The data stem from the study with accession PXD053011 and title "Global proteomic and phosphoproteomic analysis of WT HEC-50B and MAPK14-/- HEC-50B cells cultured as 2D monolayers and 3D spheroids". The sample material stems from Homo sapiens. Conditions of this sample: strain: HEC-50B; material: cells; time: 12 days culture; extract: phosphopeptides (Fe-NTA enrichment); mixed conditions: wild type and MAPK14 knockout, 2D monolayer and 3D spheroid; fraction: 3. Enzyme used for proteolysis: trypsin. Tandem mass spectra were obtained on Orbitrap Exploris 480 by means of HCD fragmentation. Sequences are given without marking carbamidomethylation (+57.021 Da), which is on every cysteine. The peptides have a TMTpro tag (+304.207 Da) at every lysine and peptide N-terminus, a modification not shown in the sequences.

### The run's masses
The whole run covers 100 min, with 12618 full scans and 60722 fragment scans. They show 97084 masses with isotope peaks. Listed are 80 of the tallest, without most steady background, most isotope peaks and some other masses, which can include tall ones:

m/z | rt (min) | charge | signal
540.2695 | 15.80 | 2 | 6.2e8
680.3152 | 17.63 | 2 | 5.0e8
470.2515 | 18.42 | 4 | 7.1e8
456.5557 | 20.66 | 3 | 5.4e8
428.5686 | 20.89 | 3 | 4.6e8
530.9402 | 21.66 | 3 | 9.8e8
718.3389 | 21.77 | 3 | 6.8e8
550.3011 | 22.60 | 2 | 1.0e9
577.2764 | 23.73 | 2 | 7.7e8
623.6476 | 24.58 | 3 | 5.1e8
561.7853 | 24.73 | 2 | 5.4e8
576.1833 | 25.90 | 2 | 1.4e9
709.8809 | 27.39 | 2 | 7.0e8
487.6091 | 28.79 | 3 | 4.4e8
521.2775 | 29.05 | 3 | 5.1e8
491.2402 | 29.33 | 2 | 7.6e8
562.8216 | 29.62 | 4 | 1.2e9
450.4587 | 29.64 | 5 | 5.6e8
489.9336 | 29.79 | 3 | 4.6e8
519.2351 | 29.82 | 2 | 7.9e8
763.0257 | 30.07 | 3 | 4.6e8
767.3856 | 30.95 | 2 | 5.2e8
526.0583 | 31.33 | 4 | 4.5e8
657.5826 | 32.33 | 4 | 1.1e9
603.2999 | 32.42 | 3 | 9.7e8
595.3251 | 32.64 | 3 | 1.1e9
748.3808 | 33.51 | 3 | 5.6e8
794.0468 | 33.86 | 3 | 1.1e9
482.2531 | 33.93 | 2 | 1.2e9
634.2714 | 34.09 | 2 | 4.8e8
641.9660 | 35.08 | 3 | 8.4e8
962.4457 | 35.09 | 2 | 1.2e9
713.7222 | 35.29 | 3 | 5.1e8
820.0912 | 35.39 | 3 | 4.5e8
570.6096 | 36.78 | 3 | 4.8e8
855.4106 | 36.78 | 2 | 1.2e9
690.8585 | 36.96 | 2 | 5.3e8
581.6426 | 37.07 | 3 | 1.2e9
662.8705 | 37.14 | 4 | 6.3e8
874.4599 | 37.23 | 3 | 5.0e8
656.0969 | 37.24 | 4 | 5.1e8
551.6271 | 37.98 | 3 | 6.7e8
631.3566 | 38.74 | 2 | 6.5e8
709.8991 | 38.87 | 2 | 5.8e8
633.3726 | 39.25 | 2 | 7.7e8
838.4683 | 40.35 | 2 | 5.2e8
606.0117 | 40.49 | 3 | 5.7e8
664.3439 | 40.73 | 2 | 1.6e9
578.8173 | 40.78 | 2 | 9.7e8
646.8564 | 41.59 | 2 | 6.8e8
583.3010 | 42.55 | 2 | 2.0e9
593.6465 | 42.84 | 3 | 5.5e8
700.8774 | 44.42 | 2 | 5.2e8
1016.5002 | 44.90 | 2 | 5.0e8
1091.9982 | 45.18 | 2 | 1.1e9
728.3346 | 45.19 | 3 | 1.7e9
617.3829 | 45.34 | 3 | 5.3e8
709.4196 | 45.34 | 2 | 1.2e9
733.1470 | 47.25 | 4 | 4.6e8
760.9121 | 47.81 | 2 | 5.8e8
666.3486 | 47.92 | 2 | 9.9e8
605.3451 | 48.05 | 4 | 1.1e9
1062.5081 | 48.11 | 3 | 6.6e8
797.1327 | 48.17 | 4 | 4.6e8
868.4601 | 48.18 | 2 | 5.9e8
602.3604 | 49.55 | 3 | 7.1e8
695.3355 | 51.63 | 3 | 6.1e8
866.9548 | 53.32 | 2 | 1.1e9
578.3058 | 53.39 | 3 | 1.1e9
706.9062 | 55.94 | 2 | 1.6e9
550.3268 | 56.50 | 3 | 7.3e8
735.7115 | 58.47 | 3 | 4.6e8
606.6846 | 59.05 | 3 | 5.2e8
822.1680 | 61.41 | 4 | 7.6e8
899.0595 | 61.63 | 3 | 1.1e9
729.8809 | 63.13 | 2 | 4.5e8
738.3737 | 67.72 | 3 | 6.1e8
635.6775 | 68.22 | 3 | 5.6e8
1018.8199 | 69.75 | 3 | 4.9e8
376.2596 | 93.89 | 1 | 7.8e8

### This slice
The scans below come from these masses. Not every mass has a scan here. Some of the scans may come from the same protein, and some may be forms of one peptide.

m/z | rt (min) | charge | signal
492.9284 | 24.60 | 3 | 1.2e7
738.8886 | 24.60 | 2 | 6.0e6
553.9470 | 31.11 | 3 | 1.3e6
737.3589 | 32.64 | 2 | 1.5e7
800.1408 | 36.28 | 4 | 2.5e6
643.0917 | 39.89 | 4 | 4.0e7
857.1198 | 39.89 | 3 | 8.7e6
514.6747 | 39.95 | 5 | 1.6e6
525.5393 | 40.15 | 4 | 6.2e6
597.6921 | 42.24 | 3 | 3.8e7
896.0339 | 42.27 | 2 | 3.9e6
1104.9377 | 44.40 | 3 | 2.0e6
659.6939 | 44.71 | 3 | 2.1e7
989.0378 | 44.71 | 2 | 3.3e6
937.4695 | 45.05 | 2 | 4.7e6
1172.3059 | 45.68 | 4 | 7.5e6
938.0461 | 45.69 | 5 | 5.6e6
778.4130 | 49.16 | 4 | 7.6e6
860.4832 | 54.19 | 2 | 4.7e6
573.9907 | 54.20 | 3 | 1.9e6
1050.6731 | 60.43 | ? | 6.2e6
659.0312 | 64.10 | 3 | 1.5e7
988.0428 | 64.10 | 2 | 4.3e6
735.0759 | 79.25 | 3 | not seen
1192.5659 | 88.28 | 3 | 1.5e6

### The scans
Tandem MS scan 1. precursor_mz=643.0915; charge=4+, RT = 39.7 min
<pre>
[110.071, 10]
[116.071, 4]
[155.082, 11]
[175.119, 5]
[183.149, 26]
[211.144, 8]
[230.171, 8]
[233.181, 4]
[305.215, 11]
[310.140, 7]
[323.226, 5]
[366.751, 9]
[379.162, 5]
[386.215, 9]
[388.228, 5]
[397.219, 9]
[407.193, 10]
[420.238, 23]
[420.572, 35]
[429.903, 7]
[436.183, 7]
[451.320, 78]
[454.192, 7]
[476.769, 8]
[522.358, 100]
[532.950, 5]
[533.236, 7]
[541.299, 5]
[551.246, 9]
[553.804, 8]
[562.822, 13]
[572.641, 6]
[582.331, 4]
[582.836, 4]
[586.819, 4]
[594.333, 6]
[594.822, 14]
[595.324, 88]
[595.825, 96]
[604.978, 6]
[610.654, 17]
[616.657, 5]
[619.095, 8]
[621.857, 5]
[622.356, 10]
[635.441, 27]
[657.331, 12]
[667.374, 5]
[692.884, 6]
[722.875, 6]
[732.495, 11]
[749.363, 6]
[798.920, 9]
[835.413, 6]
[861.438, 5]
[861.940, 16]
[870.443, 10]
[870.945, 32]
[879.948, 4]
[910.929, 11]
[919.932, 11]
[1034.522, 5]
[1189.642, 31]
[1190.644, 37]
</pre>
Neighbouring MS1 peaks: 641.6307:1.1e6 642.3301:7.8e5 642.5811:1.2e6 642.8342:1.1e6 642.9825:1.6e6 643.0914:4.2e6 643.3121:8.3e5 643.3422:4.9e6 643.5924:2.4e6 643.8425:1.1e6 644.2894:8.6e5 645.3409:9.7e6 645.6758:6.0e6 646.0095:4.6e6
Annotation: y1 (451.320); y2 (522.358); y3 (635.441); y4 (732.495); y4++ (366.751); b6++ (476.769); b8++ (553.804); b9-H3PO4 (1189.642); b9-H3PO4++ (595.324); b15-H3PO4++ (870.443); int(PPD) (310.140); int(PPPD) (407.193); int(PPDSG) (454.192); int(PPPDSG) (551.246); immonium H (110.071); cleaved tag (305.215); b9-H3PO4++ 13C (595.825); b9-H3PO4 13C (1190.644)
Candidate: HERPAGPGT(ph)PPPDSGPLAK (90%)
Source protein: eIF-2-alpha kinase GCN2 (EIF2AK4, Q9P2K8)

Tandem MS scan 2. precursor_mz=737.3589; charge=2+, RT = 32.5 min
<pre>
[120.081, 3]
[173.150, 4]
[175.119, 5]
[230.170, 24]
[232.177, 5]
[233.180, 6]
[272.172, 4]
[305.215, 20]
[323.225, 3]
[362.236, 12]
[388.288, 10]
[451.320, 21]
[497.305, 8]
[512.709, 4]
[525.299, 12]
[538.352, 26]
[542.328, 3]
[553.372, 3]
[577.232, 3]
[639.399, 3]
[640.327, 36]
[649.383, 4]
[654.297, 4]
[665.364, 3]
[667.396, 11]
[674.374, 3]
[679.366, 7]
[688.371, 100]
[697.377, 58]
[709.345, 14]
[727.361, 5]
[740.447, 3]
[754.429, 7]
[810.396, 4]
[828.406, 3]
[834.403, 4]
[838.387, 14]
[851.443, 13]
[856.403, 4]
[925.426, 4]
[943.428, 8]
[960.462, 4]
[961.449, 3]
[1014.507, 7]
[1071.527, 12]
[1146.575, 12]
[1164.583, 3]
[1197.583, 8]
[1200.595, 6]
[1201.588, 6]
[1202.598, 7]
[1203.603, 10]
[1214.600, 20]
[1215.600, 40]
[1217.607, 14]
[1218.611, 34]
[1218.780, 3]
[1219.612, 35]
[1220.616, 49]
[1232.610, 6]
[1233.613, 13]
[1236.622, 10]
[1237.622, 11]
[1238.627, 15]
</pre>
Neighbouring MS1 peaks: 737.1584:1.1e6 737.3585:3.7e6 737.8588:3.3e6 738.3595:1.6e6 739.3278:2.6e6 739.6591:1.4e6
Annotation: y1 (451.320); y2 (538.352); y3 (667.396); b1 (362.236); b2 (525.299); b3 (640.327); y3-H2O (649.383); y5-H3PO4 (851.443); y6-H3PO4 (1014.507); b4-H3PO4 (709.345); b5-H3PO4 (838.387); b6-H3PO4 (925.426); a2 (497.305); p-H3PO4++ (688.371); cleaved tag (305.215)
Candidate: GYDS(ph)ESK (95%)
Source protein: Large ribosomal subunit protein uL18 (RPL5, P46777)

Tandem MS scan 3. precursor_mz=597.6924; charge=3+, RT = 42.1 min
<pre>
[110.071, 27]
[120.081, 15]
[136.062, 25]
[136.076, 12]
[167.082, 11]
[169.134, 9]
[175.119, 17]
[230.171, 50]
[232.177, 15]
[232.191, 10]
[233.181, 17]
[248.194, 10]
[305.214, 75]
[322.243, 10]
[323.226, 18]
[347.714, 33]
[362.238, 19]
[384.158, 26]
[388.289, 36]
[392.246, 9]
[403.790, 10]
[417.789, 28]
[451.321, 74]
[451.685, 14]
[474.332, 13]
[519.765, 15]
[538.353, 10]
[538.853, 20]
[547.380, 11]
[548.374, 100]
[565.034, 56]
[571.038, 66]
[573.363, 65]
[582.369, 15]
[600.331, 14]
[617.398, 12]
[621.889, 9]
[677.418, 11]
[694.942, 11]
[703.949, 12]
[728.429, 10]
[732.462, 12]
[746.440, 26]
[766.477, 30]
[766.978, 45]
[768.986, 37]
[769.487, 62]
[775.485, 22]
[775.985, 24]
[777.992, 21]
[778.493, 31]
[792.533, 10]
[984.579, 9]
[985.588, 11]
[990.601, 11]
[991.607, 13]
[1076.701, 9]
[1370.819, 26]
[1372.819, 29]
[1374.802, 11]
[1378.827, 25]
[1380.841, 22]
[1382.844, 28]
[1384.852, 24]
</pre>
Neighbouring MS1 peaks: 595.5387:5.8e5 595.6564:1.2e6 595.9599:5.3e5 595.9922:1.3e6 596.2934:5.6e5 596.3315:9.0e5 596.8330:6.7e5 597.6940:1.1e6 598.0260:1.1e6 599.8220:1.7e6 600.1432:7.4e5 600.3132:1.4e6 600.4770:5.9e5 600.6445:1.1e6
Annotation: y1 (451.321); y2 (548.374); b2++ (417.789); b3++ (474.332); b4 (1076.701); b4++ (538.853); y3-H3PO4 (617.398); y4-H3PO4 (746.440); b5-H3PO4++ (573.363); b6-H3PO4++ (621.889); p-H3PO4+++ (565.034); cleaved tag (305.214)
Candidate: PKIES(ph)PK (99%)
Source protein: Heat shock protein 105 kDa (HSPH1, Q92598)

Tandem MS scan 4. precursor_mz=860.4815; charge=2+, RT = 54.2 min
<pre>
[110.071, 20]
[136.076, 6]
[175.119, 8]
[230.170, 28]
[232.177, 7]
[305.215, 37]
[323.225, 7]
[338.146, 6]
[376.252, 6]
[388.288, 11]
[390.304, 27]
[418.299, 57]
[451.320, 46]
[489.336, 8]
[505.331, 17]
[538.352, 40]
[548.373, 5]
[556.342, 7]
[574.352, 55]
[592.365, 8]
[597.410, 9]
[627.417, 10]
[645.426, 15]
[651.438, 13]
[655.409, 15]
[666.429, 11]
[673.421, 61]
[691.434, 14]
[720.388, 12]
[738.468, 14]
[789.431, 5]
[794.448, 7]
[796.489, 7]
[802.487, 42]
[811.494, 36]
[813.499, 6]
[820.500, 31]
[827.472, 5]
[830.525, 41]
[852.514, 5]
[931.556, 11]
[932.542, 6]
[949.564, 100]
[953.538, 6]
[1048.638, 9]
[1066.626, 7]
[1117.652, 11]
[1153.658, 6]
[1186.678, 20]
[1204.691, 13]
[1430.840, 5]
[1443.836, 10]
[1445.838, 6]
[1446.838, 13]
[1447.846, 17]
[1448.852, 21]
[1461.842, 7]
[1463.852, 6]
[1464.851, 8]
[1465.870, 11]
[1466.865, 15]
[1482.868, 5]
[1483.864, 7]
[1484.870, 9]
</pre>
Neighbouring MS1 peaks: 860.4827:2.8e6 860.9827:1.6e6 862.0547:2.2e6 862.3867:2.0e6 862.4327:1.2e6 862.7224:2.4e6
Annotation: y1 (451.320); y2 (538.352); y3 (651.438); y4 (738.468); y5 (852.514); y6 (949.564); y7 (1048.638); b1 (418.299); b2 (505.331); y6-H2O (931.556); y6-NH3 (932.542); y8-H3PO4 (1117.652); y9-H3PO4 (1204.691); b3-H3PO4 (574.352); b4-H3PO4 (673.421); a1 (390.304); p-H3PO4++ (811.494); cleaved tag (305.215)
Candidate: ISS(ph)VPNSLSK (99%)
Source protein: DENN domain-containing protein 4C (DENND4C, Q5VZ89)

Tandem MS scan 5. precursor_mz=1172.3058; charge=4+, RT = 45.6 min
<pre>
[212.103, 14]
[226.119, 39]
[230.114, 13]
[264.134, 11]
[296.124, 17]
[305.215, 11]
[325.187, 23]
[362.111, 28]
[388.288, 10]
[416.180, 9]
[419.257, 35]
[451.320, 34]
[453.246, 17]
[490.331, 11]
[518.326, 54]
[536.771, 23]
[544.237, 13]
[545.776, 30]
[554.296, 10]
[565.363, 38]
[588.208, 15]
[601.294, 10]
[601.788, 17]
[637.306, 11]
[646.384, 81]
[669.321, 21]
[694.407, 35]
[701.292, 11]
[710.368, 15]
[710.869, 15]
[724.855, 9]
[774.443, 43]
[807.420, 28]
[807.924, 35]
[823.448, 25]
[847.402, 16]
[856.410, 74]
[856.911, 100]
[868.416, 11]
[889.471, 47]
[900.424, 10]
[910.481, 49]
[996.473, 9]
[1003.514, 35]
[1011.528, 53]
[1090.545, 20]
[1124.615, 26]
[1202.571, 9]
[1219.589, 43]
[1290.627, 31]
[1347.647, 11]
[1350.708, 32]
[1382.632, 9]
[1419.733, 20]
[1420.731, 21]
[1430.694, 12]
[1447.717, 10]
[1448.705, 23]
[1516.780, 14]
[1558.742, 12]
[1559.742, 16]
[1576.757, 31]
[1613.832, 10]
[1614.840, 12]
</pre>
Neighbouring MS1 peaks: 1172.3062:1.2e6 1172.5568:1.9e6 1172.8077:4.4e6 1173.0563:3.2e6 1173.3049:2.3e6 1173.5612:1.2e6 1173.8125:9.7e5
Annotation: y1 (451.320); y2 (565.363); y3 (694.407); y4 (823.448); y5 (910.481); y6 (1011.528); y7 (1124.615); y9 (1350.708); y12++ (856.410); b1 (419.257); b2 (518.326); b3 (646.384); b4 (774.443); b5 (889.471); b6 (1003.514); b7 (1090.545); b8 (1219.589); b9 (1290.627); b10 (1347.647); b11 (1448.705); b12 (1576.757); y7-NH3++ (554.296); y10-H3PO4 (1419.733); y10-H3PO4++ (710.368); y11-H3PO4 (1516.780); y12-H3PO4 (1613.832); y12-H3PO4++ (807.420); y12-H2O++ (847.402); b8-NH3 (1202.571); b11-H2O (1430.694); b12-H2O (1558.742); a2 (490.331); int(TQ-H2O) (212.103); int(QP) (226.119); int(TQ) (230.114); int(PQV) (325.187); int(PPS(ph)) (362.111); int(QTDA) (416.180); int(QPQV) (453.246); int(PPS(ph)PE) (588.208); int(PQVQTD) (669.321); int(PPS(ph)PEL) (701.292); cleaved tag (305.215); y10-H3PO4++ 13C (710.869); y12-H3PO4++ 13C (807.924); y12++ 13C (856.911); y10-H3PO4 13C (1420.731); b12-H2O 13C (1559.742); y12-H3PO4 13C (1614.840)
Candidate: NVQQDNSEAGTQPQVQTDAQQTSQSPPS(ph)PELTSEENK (99%)
Source protein: Heat shock protein 105 kDa (HSPH1, Q92598)

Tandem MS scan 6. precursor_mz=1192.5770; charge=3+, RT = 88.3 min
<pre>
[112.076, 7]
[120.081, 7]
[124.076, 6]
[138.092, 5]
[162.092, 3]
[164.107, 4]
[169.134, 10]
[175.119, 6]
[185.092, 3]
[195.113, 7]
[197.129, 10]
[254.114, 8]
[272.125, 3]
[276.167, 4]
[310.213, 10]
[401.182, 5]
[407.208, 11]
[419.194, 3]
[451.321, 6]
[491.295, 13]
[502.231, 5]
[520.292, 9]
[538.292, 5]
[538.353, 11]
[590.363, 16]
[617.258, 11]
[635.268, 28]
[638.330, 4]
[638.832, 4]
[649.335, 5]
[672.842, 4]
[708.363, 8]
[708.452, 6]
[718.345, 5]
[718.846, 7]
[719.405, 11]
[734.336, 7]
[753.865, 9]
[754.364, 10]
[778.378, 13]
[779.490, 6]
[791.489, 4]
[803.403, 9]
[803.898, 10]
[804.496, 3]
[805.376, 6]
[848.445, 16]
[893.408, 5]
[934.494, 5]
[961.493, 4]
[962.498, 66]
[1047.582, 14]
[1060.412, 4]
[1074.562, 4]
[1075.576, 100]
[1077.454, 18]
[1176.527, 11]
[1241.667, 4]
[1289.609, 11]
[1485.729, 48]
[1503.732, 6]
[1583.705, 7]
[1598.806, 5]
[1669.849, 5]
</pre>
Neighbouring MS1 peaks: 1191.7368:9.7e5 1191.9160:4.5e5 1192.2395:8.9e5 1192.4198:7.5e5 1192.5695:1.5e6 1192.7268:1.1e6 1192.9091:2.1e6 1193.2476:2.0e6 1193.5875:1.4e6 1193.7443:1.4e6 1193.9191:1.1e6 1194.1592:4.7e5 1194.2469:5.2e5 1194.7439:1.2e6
Annotation: y1 (175.119); y2 (276.167); y3 (407.208); y4 (520.292); y5 (649.335); y6 (778.378); y7 (893.408); y8 (1060.412); y13 (1583.705); b1 (491.295); b2 (590.363); b3 (719.405); b4 (848.445); b5 (962.498); b6 (1075.576); y9-H3PO4 (1077.454); y10-H3PO4 (1176.527); y11-H3PO4 (1289.609); y13-H3PO4 (1485.729); y14-H3PO4 (1598.806); y15-H3PO4 (1669.849); a5 (934.494); a6 (1047.582); int(PV-CO) (169.134); int(PS) (185.092); int(PV) (197.129); int(PSS-H2O) (254.114); int(PSS) (272.125); int(LPV) (310.213); int(PSSF) (419.194); int(PSSFTD) (635.268); immonium F (120.081)
Candidate: WVEENIPSSFTDVALPVLVDS(ph)DEEIMTR (99%)
Source protein: Transmembrane protein 87B (TMEM87B, Q96K49)

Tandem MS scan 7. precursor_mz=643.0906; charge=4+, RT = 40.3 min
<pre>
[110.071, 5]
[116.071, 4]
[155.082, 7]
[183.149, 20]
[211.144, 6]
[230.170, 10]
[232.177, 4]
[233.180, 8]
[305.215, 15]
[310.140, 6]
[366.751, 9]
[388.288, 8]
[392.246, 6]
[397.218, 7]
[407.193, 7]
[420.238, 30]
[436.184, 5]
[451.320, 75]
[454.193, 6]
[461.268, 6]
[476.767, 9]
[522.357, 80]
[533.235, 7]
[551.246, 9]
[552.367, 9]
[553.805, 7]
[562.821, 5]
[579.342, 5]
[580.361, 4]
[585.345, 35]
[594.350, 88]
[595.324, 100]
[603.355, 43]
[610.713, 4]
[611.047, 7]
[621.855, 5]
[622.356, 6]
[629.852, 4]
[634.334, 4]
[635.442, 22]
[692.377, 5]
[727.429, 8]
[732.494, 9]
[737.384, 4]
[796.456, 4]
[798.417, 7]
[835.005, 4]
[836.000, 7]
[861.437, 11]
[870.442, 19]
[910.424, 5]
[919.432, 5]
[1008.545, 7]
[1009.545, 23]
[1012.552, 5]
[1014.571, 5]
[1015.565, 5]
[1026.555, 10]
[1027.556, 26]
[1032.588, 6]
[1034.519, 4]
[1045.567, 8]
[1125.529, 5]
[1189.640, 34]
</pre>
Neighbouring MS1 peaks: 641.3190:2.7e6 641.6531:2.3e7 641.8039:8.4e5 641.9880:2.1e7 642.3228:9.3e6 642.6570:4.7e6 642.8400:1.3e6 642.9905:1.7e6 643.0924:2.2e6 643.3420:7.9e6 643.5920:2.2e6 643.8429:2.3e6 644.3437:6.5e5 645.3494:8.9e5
The same precursor as scan 1. The peaks in common include that scan's b6++, b8++, y1, y2, y3, y4 and y4++.
Annotation: y1 (451.320); y2 (522.357); y3 (635.442); y4 (732.494); y4++ (366.751); b6++ (476.767); b8++ (553.805); b15++ (919.432); b9-H3PO4 (1189.640); b9-H3PO4++ (595.324); b11-H3PO4++ (692.377); b13-H3PO4++ (798.417); b15-H3PO4++ (870.442); b15-H2O++ (910.424); int(GP) (155.082); int(PL-CO) (183.149); int(PL) (211.144); int(PPD) (310.140); int(PPPD) (407.193); int(PPDSG) (454.193); int(PPPDSG) (551.246); immonium H (110.071); cleaved tag (305.215)
Candidate: HERPAGPGT(ph)PPPDSGPLAK (99%)
Source protein: eIF-2-alpha kinase GCN2 (EIF2AK4, Q9P2K8)

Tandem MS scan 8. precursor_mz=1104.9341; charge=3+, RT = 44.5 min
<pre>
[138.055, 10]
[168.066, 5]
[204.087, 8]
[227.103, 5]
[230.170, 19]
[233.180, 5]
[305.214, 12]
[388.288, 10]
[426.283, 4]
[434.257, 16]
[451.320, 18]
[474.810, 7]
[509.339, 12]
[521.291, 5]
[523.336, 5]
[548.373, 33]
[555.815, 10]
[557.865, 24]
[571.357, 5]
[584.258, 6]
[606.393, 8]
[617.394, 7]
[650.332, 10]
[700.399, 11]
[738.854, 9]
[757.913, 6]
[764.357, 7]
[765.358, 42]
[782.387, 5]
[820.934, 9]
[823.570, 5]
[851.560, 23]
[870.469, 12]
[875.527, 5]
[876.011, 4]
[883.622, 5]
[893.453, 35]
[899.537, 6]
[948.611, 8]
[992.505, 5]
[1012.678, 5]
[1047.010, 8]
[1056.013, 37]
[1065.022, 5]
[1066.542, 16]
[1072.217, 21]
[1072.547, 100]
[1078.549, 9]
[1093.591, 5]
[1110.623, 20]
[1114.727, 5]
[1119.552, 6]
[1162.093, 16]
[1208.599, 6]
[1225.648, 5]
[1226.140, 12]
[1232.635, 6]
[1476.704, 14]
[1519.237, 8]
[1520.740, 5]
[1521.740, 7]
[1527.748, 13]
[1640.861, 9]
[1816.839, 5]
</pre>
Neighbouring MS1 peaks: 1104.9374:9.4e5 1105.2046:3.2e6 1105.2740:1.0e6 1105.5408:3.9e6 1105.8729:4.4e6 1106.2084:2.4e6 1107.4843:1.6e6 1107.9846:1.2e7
Annotation: y1 (451.320); y2 (883.622); y4++ (571.357); y6++ (700.399); b1 (434.257); b6 (893.453); cleaved tag (305.214)
Candidate: EAGTETGGENNDKEEEEKK selected as M+2 (65%); alternatively EAGTETGGEN(deam)NDKEEEEKK selected as M+1 (5%); alternatively EAGTETGGENN(deam)DKEEEEKK selected as M+1 (5%); alternatively none of these (25%)
The 1 Da shift has two readings: isotope or deamidation.
Source protein: Histone-lysine N-methyltransferase EZH2 (EZH2, Q15910), if the peptide is right

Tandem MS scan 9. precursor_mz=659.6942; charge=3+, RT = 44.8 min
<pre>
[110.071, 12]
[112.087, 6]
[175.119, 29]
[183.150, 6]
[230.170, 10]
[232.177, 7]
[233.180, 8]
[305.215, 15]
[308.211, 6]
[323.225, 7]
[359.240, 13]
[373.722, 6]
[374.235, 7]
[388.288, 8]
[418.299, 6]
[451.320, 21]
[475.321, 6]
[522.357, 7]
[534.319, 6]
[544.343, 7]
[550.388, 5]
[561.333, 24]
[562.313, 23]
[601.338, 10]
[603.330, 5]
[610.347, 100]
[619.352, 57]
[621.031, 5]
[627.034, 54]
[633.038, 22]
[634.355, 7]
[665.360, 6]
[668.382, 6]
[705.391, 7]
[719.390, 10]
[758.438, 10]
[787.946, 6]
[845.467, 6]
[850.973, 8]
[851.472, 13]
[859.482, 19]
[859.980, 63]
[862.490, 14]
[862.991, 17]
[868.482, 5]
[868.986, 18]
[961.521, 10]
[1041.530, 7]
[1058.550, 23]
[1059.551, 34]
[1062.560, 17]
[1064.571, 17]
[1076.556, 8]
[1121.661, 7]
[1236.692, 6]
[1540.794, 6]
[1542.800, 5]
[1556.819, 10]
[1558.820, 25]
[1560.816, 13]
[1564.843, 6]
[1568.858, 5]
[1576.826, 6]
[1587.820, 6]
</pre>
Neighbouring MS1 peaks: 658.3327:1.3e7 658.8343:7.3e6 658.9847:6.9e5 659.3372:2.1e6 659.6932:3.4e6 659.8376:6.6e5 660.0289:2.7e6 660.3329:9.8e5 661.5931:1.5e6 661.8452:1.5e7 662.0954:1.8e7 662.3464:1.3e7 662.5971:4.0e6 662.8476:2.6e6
Annotation: y1 (175.119); y7 (1121.661); y7++ (561.333); y8 (1236.692); y9++ (668.382); b2 (475.321); b3-H3PO4 (544.343); b5-H3PO4 (758.438); b6-H3PO4 (845.467); p-H3PO4+++ (627.034); immonium R-NH3 (112.087); cleaved tag (305.215)
Candidate: GLS(ph)VDSAQEVKR (98%)
Source protein: Transformation/transcription domain-associated protein (TRRAP, Q9Y4A5)

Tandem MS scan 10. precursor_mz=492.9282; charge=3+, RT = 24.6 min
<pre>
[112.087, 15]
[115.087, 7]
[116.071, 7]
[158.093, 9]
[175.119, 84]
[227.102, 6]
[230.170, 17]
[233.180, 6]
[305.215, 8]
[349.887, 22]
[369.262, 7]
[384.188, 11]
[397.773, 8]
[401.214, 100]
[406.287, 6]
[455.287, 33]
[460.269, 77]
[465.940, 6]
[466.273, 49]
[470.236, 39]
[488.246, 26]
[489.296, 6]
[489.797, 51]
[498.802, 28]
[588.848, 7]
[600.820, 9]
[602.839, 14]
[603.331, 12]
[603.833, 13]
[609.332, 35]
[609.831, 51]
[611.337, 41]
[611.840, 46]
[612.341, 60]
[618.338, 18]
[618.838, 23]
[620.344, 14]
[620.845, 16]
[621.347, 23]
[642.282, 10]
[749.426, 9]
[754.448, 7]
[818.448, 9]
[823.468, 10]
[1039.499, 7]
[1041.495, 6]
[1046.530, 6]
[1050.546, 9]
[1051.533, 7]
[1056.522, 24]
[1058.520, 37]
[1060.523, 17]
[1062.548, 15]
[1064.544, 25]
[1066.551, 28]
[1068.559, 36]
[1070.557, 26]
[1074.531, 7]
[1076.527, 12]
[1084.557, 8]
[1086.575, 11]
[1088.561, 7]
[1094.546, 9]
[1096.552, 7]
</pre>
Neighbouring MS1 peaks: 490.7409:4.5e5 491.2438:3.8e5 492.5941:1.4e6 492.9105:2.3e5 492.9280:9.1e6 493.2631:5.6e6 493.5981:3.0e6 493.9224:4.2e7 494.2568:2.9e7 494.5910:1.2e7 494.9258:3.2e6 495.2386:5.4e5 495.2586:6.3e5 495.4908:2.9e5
Annotation: y1 (175.119); y3 (401.214); b1++ (369.262); b2++ (397.773); b3++ (455.287); y1-NH3 (158.093); y3-NH3 (384.188); y4-H3PO4 (470.236); y6-H3PO4 (642.282); b4-H3PO4++ (489.797); b6-H3PO4++ (602.839); p-H3PO4+++ (460.269); immonium R-NH3 (112.087); cleaved tag (305.215)
Candidate: KGDS(ph)PER (99%)
Source protein: Isoform 3 of E3 SUMO-protein ligase ZNF451 (ZNF451, Q9Y4E5-4)

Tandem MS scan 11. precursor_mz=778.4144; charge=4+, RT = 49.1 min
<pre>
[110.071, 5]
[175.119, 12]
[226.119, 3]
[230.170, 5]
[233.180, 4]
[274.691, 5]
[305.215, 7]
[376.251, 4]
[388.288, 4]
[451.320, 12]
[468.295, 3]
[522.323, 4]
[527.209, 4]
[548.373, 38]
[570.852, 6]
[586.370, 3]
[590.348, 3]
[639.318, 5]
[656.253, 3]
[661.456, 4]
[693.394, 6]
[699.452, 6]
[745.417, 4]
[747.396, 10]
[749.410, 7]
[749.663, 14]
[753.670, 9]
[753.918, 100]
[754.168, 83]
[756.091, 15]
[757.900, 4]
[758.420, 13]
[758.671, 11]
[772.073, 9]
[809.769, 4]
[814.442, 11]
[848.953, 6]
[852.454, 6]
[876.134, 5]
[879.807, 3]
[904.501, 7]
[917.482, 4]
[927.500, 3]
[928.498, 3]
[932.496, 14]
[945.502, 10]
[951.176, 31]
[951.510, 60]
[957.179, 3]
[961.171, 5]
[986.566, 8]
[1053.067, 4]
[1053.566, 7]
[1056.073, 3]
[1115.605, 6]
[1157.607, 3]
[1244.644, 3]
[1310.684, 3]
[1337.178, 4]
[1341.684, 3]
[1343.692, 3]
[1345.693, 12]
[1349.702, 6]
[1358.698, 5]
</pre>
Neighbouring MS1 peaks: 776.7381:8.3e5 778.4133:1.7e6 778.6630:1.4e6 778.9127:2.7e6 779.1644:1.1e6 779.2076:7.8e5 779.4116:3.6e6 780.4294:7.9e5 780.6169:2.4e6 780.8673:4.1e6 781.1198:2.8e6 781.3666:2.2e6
Annotation: y1 (175.119); y5 (586.370); y6 (699.452); y9 (986.566); y10 (1115.605); y11 (1244.644); y12 (1358.698); y13++ (757.900); y14++ (814.442); b1 (376.251); b4 (747.396); b5++ (590.348); y15-H3PO4++ (848.953); y16-H3PO4++ (917.482); b7-H3PO4++ (693.394); b15-H3PO4++ (1157.607); p-H3PO4++++ (753.918); immonium H (110.071); cleaved tag (305.215); p-H3PO4++++ 13C (754.168)
Candidate: AQQDKHS(ph)LRNEEGTELQAIVR (99%)
Source protein: Choline transporter-like protein 3 (SLC44A3, Q8N4M1)

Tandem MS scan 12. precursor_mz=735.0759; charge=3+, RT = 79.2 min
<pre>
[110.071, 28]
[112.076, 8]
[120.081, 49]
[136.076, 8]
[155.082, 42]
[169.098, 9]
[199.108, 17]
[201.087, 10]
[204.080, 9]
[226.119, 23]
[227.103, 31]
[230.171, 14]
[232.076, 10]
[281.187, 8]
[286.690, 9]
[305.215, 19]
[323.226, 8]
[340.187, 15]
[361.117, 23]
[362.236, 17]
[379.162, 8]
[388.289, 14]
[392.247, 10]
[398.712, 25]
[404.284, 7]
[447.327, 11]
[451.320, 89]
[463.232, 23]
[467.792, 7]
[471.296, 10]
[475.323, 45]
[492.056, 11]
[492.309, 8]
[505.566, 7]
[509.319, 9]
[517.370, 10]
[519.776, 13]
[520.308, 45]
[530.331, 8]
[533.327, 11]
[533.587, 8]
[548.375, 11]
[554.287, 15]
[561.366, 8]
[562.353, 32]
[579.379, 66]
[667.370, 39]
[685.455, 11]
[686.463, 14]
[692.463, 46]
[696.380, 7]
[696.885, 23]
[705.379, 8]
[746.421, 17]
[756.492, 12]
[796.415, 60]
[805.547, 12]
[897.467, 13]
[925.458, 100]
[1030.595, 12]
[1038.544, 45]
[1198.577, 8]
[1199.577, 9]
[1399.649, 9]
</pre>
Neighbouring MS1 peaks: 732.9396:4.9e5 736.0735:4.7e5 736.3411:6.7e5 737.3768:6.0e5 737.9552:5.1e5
Annotation: y1 (451.320); y2 (579.379); y3 (692.463); y4 (805.547); b1 (392.247); b2 (520.308); b3 (667.370); b4 (796.415); b5 (925.458); b6 (1038.544); b7 (1198.577); y2-H2O (561.366); y2-NH3 (562.353); y12-H2O++ (897.467); a2 (492.309); int(AE) (201.087); int(CA-CO) (204.080); int(CA) (232.076); int(CAE) (361.117); immonium F (120.081); cleaved tag (305.215); b7 13C (1199.577)
Candidate: SQFEELCAELLQK (90%)
Source protein: Heat shock protein 105 kDa (HSPH1, Q92598)

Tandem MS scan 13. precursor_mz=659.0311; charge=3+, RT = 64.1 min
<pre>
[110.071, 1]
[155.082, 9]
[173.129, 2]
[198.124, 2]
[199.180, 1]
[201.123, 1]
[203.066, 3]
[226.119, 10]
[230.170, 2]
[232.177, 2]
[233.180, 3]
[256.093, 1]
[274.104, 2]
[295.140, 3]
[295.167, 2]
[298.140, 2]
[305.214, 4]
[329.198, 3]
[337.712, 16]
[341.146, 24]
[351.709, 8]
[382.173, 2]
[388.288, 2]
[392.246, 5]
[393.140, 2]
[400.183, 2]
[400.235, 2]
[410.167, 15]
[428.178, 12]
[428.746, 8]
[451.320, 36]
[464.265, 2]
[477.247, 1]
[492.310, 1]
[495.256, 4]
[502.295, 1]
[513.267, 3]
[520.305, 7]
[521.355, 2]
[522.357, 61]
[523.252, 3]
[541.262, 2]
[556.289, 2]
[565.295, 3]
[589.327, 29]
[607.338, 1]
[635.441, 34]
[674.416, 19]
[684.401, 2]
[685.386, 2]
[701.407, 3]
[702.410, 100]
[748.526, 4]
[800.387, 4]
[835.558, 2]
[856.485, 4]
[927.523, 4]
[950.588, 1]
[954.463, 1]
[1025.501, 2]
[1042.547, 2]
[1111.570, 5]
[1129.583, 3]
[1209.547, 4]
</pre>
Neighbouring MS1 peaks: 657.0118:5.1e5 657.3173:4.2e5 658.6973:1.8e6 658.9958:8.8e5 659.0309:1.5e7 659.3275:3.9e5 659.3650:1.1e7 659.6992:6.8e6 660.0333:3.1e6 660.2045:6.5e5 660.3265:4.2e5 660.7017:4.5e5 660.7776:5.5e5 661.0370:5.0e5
Annotation: y1 (451.320); y2 (522.357); y3 (635.441); y4 (748.526); y5 (835.558); y6 (950.588); b1 (392.246); b2 (520.305); b4 (800.387); b6 (954.463); b7 (1025.501); b2-H2O (502.295); b3-H3PO4 (589.327); b4-H3PO4 (702.410); b6-H3PO4 (856.485); b7-H3PO4 (927.523); b8-H3PO4 (1042.547); b9-H3PO4 (1129.583); b9-H2O (1209.547); a2 (492.310); int(PG) (155.082); int(SL-CO) (173.129); int(SL) (201.123); int(DS) (203.066); int(PGA) (226.119); int(ADS-H2O) (256.093); int(ADS) (274.104); int(PGAD) (341.146); int(PGADS) (428.178); int(PGADSL) (541.262); cleaved tag (305.214)
Candidate: SQS(ph)LPGADSLLAK (99%)
Source protein: Transformation/transcription domain-associated protein (TRRAP, Q9Y4A5)

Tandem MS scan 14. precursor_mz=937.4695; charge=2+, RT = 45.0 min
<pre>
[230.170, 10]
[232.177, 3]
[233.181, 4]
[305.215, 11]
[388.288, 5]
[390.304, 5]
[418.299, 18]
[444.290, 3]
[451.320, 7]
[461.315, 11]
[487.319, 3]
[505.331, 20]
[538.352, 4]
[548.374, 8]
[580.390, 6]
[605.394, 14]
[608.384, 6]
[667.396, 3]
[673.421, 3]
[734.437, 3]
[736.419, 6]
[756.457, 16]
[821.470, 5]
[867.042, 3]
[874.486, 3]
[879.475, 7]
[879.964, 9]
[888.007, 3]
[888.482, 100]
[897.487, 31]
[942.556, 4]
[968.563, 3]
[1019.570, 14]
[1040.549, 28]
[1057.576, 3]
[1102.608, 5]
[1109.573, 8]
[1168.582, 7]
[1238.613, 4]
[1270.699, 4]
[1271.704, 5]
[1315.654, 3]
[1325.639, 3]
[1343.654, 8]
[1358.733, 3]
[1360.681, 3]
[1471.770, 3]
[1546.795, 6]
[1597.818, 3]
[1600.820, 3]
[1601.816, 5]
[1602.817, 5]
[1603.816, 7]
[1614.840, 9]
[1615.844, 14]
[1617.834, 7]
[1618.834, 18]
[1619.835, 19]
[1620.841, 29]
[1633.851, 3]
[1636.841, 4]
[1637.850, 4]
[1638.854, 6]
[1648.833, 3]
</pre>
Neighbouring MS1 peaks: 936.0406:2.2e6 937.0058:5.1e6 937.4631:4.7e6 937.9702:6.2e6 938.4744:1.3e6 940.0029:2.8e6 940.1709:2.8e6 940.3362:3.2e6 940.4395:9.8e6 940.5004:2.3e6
Against scan 2, this peptide measures about 400.22 Da heavier. Shared peaks include scan 2's y1, y2 and y3. Shifted by that mass: that scan's b3 to 1040.549 (b6 here).
Annotation: y1 (451.320); y2 (538.352); y3 (667.396); b1 (461.315); b2 (608.384); b6 (1040.549); y4-H3PO4 (736.419); y8-H3PO4 (1168.582); y9-H3PO4 (1315.654); b7-H3PO4 (1109.573); b8-H3PO4 (1238.613); b9-H3PO4 (1325.639); a2 (580.390); p-H3PO4++ (888.482); cleaved tag (305.215)
Candidate: RFPGYDS(ph)ESK (99%)
Source protein: Large ribosomal subunit protein uL18 (RPL5, P46777)

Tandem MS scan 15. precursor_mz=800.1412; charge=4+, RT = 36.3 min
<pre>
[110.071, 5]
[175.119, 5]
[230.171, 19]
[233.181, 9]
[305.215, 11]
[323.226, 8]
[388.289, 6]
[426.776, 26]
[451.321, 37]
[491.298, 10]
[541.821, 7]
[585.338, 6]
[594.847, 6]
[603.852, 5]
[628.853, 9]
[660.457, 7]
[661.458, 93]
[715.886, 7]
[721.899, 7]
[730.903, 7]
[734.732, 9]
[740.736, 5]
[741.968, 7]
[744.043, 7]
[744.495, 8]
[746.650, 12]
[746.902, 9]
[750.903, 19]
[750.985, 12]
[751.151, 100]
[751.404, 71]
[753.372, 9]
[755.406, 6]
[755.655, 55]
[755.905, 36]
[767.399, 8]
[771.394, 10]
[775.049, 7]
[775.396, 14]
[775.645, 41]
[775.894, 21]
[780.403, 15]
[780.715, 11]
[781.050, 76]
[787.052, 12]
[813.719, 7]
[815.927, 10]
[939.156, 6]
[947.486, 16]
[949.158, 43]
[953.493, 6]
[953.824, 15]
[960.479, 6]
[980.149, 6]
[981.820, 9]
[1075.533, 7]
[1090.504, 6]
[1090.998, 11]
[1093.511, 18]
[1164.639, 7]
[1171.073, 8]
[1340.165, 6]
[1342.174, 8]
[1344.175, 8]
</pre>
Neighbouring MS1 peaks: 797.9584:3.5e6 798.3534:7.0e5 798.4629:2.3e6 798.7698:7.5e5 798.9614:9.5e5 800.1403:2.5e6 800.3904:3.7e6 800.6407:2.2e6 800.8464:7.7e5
Annotation: y1 (451.321); y3 (661.458); b2++ (426.776); b3++ (491.298); b4++ (541.821); b5++ (585.338); b6++ (628.853); b8++ (715.886); b9++ (780.403); b10++ (815.927); y4-H3PO4 (744.495); y7-H3PO4++ (594.847); b9-H2O++ (771.394); p-H3PO4++++ (775.645); cleaved tag (305.215); p-H3PO4++++ 13C (775.894)
Candidate: KDETSSSSEANS(ph)RCQT(ph)PIK (95%)
Source protein: Histone-lysine N-methyltransferase EZH2 (EZH2, Q15910)

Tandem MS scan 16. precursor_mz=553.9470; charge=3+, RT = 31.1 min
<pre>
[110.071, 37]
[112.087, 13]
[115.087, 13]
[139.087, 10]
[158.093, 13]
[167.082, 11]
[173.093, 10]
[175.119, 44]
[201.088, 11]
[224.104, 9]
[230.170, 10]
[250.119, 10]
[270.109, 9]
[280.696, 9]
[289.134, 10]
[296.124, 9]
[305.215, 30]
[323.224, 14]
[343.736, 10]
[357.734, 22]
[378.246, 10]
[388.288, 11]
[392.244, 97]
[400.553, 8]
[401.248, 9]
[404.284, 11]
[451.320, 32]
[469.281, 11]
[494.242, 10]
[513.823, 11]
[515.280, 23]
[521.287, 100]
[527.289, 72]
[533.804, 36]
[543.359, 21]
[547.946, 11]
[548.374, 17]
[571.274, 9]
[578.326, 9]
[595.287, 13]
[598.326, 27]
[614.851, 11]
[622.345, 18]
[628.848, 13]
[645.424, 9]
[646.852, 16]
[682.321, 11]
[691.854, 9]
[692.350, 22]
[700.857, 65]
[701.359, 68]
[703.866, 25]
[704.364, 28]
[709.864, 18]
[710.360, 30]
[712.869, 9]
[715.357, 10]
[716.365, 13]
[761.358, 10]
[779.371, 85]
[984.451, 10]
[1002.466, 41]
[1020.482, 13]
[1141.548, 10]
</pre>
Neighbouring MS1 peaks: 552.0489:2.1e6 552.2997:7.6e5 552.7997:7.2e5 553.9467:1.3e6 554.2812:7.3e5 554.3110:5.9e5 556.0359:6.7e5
Annotation: y1 (175.119); y4 (494.242); y5 (595.287); y6 (682.321); y7 (779.371); b1 (404.284); b2++ (280.696); b4++ (357.734); y1-NH3 (158.093); y2-NH3 (289.134); y7-H2O (761.358); y10-H3PO4 (1002.466); b2-NH3 (543.359); b5-H3PO4++ (392.244); b9-H3PO4++ (578.326); b10-H3PO4++ (628.848); p-H3PO4+++ (521.287); p-H2O+++ (547.946); immonium R-NH3 (112.087); cleaved tag (305.215)
Candidate: VRPGS(ph)PSTSTMR (99%)
Source protein: Transformation/transcription domain-associated protein (TRRAP, Q9Y4A5)

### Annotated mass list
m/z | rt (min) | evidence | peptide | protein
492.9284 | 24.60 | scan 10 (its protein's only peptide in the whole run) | KGDS(ph)PER | ZNF451 (rests on one peptide)
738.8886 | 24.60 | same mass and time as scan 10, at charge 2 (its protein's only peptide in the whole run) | KGDS(ph)PER | ZNF451 (rests on one peptide)
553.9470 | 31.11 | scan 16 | VRPGS(ph)PSTSTMR | TRRAP
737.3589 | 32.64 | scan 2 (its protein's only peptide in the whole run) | GYDS(ph)ESK | RPL5 (rests on one peptide)
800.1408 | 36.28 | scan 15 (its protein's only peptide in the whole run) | KDETSSSSEANS(ph)RCQT(ph)PIK | EZH2 (rests on one peptide)
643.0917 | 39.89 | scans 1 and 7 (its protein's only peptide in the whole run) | HERPAGPGT(ph)PPPDSGPLAK | EIF2AK4 (rests on one peptide)
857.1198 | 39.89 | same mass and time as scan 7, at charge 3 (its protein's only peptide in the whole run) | HERPAGPGT(ph)PPPDSGPLAK | EIF2AK4 (rests on one peptide)
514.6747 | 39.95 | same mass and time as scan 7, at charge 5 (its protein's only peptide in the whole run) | HERPAGPGT(ph)PPPDSGPLAK | EIF2AK4 (rests on one peptide)
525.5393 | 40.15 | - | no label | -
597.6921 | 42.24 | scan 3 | PKIES(ph)PK | HSPH1
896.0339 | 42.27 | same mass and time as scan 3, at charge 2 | PKIES(ph)PK | HSPH1
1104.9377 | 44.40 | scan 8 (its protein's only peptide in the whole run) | EAGTETGGENNDKEEEEKK selected as M+2 (uncertain) | EZH2, if the peptide is right (rests on one peptide)
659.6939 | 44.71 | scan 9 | GLS(ph)VDSAQEVKR | TRRAP
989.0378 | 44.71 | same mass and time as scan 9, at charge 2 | GLS(ph)VDSAQEVKR | TRRAP
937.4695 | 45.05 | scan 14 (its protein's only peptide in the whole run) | RFPGYDS(ph)ESK | RPL5 (rests on one peptide)
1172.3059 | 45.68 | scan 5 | NVQQDNSEAGTQPQVQTDAQQTSQSPPS(ph)PELTSEENK | HSPH1
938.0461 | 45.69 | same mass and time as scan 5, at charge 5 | NVQQDNSEAGTQPQVQTDAQQTSQSPPS(ph)PELTSEENK | HSPH1
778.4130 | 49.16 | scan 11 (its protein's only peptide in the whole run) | AQQDKHS(ph)LRNEEGTELQAIVR | SLC44A3 (rests on one peptide)
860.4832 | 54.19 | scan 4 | ISS(ph)VPNSLSK | DENND4C
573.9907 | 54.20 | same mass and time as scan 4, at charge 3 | ISS(ph)VPNSLSK | DENND4C
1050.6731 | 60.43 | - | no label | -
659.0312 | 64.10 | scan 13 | SQS(ph)LPGADSLLAK | TRRAP
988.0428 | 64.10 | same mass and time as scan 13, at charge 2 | SQS(ph)LPGADSLLAK | TRRAP
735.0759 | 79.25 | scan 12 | SQFEELCAELLQK | HSPH1
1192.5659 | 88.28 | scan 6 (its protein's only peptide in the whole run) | WVEENIPSSFTDVALPVLVDS(ph)DEEIMTR | TMEM87B (rests on one peptide)

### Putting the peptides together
- Scans 2 and 14: 2 peptides of Large ribosomal subunit protein uL18 (RPL5, P46777). These scans cover residues 179-188 of its 297 residues.
- Scans 3, 5 and 12: 3 peptides of Heat shock protein 105 kDa (HSPH1, Q92598). These scans cover residues 304-316, 530-566 and 805-811 of its 858 residues.
- Scans 9, 13 and 16: 3 peptides of Transformation/transcription domain-associated protein (TRRAP, Q9Y4A5). These scans cover residues 1624-1635, 2049-2060 and 2075-2087 of its 3859 residues.